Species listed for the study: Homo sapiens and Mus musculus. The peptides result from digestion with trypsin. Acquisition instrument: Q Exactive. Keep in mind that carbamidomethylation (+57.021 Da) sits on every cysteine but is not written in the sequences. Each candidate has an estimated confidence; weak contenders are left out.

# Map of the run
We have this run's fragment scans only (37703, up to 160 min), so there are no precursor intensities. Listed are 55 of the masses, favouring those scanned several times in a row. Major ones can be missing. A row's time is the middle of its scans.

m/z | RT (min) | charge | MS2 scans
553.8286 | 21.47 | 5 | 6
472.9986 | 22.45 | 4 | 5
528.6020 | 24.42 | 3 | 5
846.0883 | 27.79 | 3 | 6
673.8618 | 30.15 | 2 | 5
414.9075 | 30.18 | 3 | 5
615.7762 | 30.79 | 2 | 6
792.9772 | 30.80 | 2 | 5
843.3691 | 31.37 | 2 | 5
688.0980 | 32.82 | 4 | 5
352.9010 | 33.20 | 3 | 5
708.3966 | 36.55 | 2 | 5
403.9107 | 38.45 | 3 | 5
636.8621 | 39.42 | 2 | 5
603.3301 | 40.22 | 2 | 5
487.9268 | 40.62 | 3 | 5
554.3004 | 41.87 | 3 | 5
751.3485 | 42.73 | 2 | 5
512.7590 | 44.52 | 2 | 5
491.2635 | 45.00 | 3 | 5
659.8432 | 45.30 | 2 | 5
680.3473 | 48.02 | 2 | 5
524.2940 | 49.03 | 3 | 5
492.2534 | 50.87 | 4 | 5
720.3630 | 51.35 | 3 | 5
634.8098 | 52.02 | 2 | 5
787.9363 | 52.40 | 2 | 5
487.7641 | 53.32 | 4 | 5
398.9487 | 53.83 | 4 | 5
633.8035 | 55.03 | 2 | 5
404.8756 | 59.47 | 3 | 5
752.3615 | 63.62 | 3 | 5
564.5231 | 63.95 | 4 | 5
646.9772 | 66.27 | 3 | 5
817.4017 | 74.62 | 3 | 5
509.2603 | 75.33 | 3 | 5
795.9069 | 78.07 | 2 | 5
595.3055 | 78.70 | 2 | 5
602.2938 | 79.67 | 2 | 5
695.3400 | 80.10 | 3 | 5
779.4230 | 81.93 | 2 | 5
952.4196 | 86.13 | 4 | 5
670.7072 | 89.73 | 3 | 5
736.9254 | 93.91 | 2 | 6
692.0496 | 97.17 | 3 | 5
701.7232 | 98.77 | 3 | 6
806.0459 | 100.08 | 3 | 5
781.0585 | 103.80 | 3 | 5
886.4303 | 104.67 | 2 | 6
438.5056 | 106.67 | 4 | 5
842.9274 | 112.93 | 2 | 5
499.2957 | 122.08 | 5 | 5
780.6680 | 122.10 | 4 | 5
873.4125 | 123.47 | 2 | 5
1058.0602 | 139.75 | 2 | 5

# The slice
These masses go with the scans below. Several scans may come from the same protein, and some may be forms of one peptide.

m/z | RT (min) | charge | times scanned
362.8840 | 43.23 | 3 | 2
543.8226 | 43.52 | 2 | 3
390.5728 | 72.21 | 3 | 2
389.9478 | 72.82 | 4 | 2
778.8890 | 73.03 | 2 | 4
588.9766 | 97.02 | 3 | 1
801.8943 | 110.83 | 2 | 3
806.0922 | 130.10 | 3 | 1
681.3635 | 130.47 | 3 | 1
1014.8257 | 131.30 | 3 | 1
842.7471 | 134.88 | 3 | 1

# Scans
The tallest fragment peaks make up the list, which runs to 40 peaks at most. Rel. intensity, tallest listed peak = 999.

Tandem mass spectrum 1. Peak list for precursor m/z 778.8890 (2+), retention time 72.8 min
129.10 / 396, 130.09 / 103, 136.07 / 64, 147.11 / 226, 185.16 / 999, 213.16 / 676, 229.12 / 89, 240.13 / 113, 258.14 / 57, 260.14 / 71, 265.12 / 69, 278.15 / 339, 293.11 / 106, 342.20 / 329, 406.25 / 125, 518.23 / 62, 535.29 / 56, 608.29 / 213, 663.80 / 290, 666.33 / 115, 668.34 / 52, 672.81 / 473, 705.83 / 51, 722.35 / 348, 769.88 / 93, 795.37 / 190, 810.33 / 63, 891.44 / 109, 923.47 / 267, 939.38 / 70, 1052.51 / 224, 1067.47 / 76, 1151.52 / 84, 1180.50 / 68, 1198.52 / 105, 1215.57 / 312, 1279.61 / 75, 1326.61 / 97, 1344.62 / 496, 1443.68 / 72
Call: IVEYEKEMEKMK
Conf.: confident
Close rivals: none in contention
Ions assigned: 129.10 [y1-H2O], 130.09 [y1-NH3], 136.07 [immonium Y], 147.11 [y1], 185.16 [a2], 213.16 [b2], 229.12 [internal-VE], 240.13 [internal-EK-H2O], 258.14 [internal-EK], 260.14 [y2-H2O], 265.12 [internal-EY-CO], 278.15 [y2], 293.11 [internal-EY], 342.20 [b3], 406.25 [y3], 518.23 [internal-EKEM], 535.29 [y4], 608.29 [y9++], 663.80 [y10-H2O++], 666.33 [y5], 672.81 [y10++], 705.83 [b11++], 722.35 [y11++], 769.88 [parent-H2O++], 795.37 [y6], 891.44 [b7], 923.47 [y7], 1052.51 [y8], 1151.52 [b9], 1215.57 [y9], 1279.61 [b10], 1326.61 [y10-H2O], 1344.62 [y10], 1443.68 [y11]

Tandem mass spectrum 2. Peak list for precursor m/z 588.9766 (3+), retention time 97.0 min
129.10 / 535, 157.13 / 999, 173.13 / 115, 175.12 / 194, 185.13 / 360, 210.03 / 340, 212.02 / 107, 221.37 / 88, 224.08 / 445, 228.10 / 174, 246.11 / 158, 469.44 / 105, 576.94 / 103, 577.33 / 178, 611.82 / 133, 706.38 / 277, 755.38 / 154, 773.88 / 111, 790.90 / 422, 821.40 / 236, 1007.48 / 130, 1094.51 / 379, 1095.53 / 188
Call: AIASSLKSWN[Deamidated]ETLTSR
Conf.: confident
Close rivals: none in contention
Ions assigned: 157.13 [a2], 175.12 [y1], 185.13 [b2], 228.10 [internal-ASS-H2O], 246.11 [internal-ASS], 577.33 [y5], 706.38 [y6], 755.38 [y13++], 790.90 [y14++], 821.40 [y7], 1007.48 [y8], 1094.51 [y9]

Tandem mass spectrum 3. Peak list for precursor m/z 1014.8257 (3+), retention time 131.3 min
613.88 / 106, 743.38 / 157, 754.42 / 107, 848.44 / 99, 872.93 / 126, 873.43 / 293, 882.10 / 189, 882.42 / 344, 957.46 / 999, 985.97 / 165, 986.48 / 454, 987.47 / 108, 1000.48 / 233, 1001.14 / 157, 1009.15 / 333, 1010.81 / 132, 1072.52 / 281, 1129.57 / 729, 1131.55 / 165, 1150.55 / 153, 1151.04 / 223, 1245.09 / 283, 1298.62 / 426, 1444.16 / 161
Call: VLADRFGSPADSWWRPEPTMPPTSWR
Conf.: possible
Close rivals: none in contention
Ions assigned: 743.38 [y6], 872.93 [b15++], 957.46 [y15++], 985.97 [b17++], 1009.15 [parent-NH3+++], 1072.52 [y9], 1129.57 [b11], 1150.55 [b20++], 1298.62 [y11]

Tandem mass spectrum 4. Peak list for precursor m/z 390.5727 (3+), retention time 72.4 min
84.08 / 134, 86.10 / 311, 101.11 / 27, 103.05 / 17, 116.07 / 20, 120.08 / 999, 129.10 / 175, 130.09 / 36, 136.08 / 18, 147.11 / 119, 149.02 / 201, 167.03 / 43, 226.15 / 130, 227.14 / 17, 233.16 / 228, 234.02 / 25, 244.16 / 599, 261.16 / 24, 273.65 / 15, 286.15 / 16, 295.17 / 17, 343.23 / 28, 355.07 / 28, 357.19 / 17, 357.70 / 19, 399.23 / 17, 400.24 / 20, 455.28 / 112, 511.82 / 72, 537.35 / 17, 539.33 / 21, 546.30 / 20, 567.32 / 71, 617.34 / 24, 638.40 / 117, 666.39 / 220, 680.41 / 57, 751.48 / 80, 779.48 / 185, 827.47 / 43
Call: FIERAPLVPK
Conf.: confident
Close rivals: none in contention
Ions assigned: 84.08 [immonium K-NH3], 86.10 [immonium L/I], 101.11 [immonium K], 120.08 [immonium F], 129.10 [y1-H2O], 130.09 [y1-NH3], 147.11 [y1], 226.15 [y2-H2O], 227.14 [y2-NH3], 233.16 [a2], 244.16 [y2], 261.16 [b2], 273.65 [b4++], 286.15 [internal-ER], 343.23 [y3], 357.19 [internal-ERA], 357.70 [b6++], 399.23 [internal-IER], 455.28 [y8++], 511.82 [y9++], 546.30 [b4], 617.34 [b5], 827.47 [b7]

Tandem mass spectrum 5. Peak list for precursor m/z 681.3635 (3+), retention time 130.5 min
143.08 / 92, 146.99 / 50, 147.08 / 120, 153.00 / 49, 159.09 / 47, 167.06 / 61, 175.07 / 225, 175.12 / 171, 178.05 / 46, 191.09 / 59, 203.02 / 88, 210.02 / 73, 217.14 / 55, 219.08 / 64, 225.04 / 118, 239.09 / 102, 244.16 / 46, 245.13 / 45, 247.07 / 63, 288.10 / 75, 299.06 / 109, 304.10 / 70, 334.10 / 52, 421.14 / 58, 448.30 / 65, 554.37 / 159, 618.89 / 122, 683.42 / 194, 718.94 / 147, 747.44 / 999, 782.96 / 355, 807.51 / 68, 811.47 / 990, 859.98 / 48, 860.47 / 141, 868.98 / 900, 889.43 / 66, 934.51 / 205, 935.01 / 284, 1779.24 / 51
Call: SSMDGAGAEEVLAPLRLAVR
Conf.: confident
Close rivals: none in contention
Ions assigned: 147.08 [a2], 175.07 [b2], 175.12 [y1], 191.09 [internal-SM-CO], 219.08 [internal-SM], 247.07 [internal-MD], 288.10 [b3-H2O], 304.10 [internal-MDG], 334.10 [internal-SMD], 421.14 [b4], 448.30 [y8++], 554.37 [y10++], 618.89 [y11++], 683.42 [y12++], 718.94 [y13++], 747.44 [y14++], 782.96 [y15++], 807.51 [y7-NH3], 811.47 [y16++], 859.98 [y17-H2O++], 860.47 [y17-NH3++], 868.98 [y17++], 934.51 [y18++], 935.01 [y18++ iso1]

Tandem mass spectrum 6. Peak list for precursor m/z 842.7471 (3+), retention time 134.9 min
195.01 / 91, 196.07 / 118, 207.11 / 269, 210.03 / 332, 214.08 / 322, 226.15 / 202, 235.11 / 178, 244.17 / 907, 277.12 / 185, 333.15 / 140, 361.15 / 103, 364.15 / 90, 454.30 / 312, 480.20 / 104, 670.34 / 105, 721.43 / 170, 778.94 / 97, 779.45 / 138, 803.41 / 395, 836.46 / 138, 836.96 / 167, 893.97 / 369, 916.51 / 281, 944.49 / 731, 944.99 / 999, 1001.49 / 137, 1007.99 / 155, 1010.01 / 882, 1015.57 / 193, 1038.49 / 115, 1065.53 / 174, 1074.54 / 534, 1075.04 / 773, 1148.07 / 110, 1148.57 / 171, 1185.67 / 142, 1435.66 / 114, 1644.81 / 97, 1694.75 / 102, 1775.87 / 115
Call: GSSFEMTDDDSAIRALTQFPLPK
Conf.: probable
Close rivals: none in contention
Ions assigned: 207.11 [internal-SF-CO], 214.08 [b3-H2O], 226.15 [y2-H2O], 235.11 [internal-SF], 244.17 [y2], 277.12 [internal-FE], 361.15 [b4-H2O], 364.15 [internal-SFE], 454.30 [y4], 721.43 [y13++], 778.94 [y14++], 836.46 [y15++], 836.96 [y15++ iso1], 893.97 [y16++], 944.49 [y17++], 944.99 [y17++ iso1], 1001.49 [y18-NH3++], 1010.01 [y18++], 1065.53 [y19-H2O++], 1074.54 [y19++], 1075.04 [y19++ iso1], 1148.07 [y20++], 1148.57 [y20++ iso1]

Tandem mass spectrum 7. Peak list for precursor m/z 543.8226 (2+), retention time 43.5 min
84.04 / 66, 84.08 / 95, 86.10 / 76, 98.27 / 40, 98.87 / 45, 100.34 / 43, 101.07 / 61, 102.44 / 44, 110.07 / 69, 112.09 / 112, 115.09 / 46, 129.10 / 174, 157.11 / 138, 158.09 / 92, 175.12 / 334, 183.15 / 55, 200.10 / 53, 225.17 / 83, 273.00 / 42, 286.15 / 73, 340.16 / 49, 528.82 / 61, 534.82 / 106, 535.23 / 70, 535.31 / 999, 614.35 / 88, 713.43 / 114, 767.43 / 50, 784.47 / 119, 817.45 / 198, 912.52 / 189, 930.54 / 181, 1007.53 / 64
Call: RISAVSVAQR
Conf.: confident
Close rivals: none in contention
Ions assigned: 84.04 [immonium Q-NH3], 86.10 [immonium L/I], 101.07 [immonium Q], 112.09 [immonium R-NH3], 157.11 [y1-H2O], 158.09 [y1-NH3], 175.12 [y1], 200.10 [internal-AQ], 286.15 [y2-NH3], 534.82 [parent-H2O++], 535.31 [parent-NH3++], 614.35 [b6], 713.43 [b7], 767.43 [b8-NH3], 784.47 [b8], 817.45 [y8], 912.52 [b9], 930.54 [y9]

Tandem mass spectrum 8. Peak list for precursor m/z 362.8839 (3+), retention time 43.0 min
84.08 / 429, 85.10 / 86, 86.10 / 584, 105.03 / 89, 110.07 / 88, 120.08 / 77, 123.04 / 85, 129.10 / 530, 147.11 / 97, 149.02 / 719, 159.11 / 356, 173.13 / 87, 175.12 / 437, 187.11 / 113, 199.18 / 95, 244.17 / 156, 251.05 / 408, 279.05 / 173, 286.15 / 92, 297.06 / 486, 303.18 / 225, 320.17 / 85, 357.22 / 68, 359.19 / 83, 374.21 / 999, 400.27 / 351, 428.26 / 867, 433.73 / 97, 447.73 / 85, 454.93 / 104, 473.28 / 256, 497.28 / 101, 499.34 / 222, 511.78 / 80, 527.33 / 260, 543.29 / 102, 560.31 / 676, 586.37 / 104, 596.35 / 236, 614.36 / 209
Call: RISAVSVAQR
Conf.: confident
Close rivals: none in contention
Ions assigned: 86.10 [immonium L/I], 159.11 [internal-VS-CO], 175.12 [y1], 187.11 [internal-VS], 286.15 [y2-NH3], 303.18 [y2], 357.22 [b3], 374.21 [y3], 400.27 [a4], 428.26 [b4], 473.28 [y4], 499.34 [a5], 527.33 [b5], 543.29 [y5-NH3], 560.31 [y5], 586.37 [a6], 596.35 [b6-H2O], 614.36 [b6]

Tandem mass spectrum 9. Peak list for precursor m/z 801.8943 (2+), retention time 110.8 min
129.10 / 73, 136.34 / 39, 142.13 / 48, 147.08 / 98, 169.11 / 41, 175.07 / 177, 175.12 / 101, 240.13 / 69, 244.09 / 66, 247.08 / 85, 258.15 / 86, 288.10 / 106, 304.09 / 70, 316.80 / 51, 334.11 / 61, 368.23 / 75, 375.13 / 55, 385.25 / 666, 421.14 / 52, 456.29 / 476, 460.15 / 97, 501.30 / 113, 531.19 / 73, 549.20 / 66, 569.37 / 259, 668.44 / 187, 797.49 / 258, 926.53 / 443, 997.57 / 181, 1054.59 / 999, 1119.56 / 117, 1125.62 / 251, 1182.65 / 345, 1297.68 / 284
Against scan 5, this peptide measures about 439.29 Da lighter. The peaks in common include scan 5's b2, b4 and y1.
Call: SSMDGAGAEEVLAPLR
Conf.: confident
Close rivals: none in contention
Ions assigned: 147.08 [a2], 175.07 [b2], 175.12 [y1], 244.09 [internal-DGA], 247.08 [internal-MD], 288.10 [b3-H2O], 304.09 [internal-MDG], 334.11 [internal-SMD], 368.23 [y3-NH3], 375.13 [internal-MDGA], 385.25 [y3], 421.14 [b4], 456.29 [y4], 460.15 [b5-H2O], 531.19 [b6-H2O], 549.20 [b6], 569.37 [y5], 668.44 [y6], 797.49 [y7], 926.53 [y8], 997.57 [y9], 1054.59 [y10], 1125.62 [y11], 1182.65 [y12], 1297.68 [y13]

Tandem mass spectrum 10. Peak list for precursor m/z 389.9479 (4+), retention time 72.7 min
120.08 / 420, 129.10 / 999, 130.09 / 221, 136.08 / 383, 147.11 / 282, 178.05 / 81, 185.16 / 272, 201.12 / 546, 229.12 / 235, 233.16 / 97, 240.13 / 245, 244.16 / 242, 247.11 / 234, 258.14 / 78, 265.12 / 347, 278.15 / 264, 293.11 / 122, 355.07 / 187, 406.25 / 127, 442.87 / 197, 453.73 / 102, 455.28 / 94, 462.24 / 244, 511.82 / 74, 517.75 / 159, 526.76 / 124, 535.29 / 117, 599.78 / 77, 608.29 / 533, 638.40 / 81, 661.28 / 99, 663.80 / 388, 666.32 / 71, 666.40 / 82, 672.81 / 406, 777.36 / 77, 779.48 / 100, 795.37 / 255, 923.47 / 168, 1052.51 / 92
Same neutral mass as scan 1, in a different charge state and at about the same time. Shared peaks include scan 1's y3, y4, y5, y6, y7, y8, y9++ and y10++.
Call: IVEYEKEMEKMK
Conf.: confident
Close rivals: none in contention
Ions assigned: 129.10 [y1-H2O], 130.09 [y1-NH3], 136.08 [immonium Y], 147.11 [y1], 185.16 [a2], 201.12 [internal-VE-CO], 229.12 [internal-VE], 240.13 [internal-EK-H2O], 258.14 [internal-EK], 265.12 [internal-EY-CO], 278.15 [y2], 293.11 [internal-EY], 406.25 [y3], 453.73 [y7-NH3++], 462.24 [y7++], 517.75 [y8-H2O++], 526.76 [y8++], 535.29 [y4], 599.78 [y9-NH3++], 608.29 [y9++], 663.80 [y10-H2O++], 666.32 [y5], 672.81 [y10++], 777.36 [y6-H2O], 795.37 [y6], 923.47 [y7], 1052.51 [y8]

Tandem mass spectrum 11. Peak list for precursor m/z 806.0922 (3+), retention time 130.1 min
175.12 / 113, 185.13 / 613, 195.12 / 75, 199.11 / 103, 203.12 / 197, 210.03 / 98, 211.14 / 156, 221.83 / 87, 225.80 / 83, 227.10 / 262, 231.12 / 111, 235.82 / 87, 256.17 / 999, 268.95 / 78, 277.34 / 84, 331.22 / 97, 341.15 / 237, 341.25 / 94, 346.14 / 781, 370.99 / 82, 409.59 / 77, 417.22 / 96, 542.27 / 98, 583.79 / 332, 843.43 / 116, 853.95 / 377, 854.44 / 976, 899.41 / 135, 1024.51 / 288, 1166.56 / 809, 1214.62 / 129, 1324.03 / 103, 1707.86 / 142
Call: LAALPENPPAIDWAYYKAN[Deamidated]VAK
Conf.: possible
Close rivals: none in contention
Ions assigned: 185.13 [b2], 256.17 [b3], 341.15 [internal-PEN], 854.44 [y15++], 1024.51 [y18++], 1214.62 [y10], 1707.86 [y15]

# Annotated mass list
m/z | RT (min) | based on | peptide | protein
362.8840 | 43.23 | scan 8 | RISAVSVAQR | DHX30
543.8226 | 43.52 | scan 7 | RISAVSVAQR | DHX30
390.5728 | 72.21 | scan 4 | FIERAPLVPK | MRPL16
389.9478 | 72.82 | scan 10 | IVEYEKEMEKMK | ATP5PD
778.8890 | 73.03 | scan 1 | IVEYEKEMEKMK | ATP5PD
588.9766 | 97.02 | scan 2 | AIASSLKSWN[Deamidated]ETLTSR | ATP5PD
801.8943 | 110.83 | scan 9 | SSMDGAGAEEVLAPLR | GARS1
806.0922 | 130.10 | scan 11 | LAALPENPPAIDWAYYKAN[Deamidated]VAK (uncertain) | ATP5PD, if the peptide is right
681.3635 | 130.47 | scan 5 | SSMDGAGAEEVLAPLRLAVR | GARS1
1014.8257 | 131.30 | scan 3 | VLADRFGSPADSWWRPEPTMPPTSWR (uncertain) | DHX30, if the peptide is right
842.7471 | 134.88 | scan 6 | GSSFEMTDDDSAIRALTQFPLPK | DHX30

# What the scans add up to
- Scans 1, 2 and 10: 2 peptides of ATP synthase peripheral stalk subunit d, mitochondrial (ATP5PD, O75947). These scans cover residues 26-41 and 112-123 of its 161 residues. Scan 11 may belong here too.
- Scans 5 and 9: 2 peptides of Glycine--tRNA ligase (GARS1, P41250). These scans cover residues 53-72 of its 739 residues.
- Scans 6, 7 and 8: 2 peptides of ATP-dependent RNA helicase DHX30 (DHX30, Q7L2E3). These scans cover residues 224-246 and 493-502 of its 1194 residues. Scan 3 may belong here too.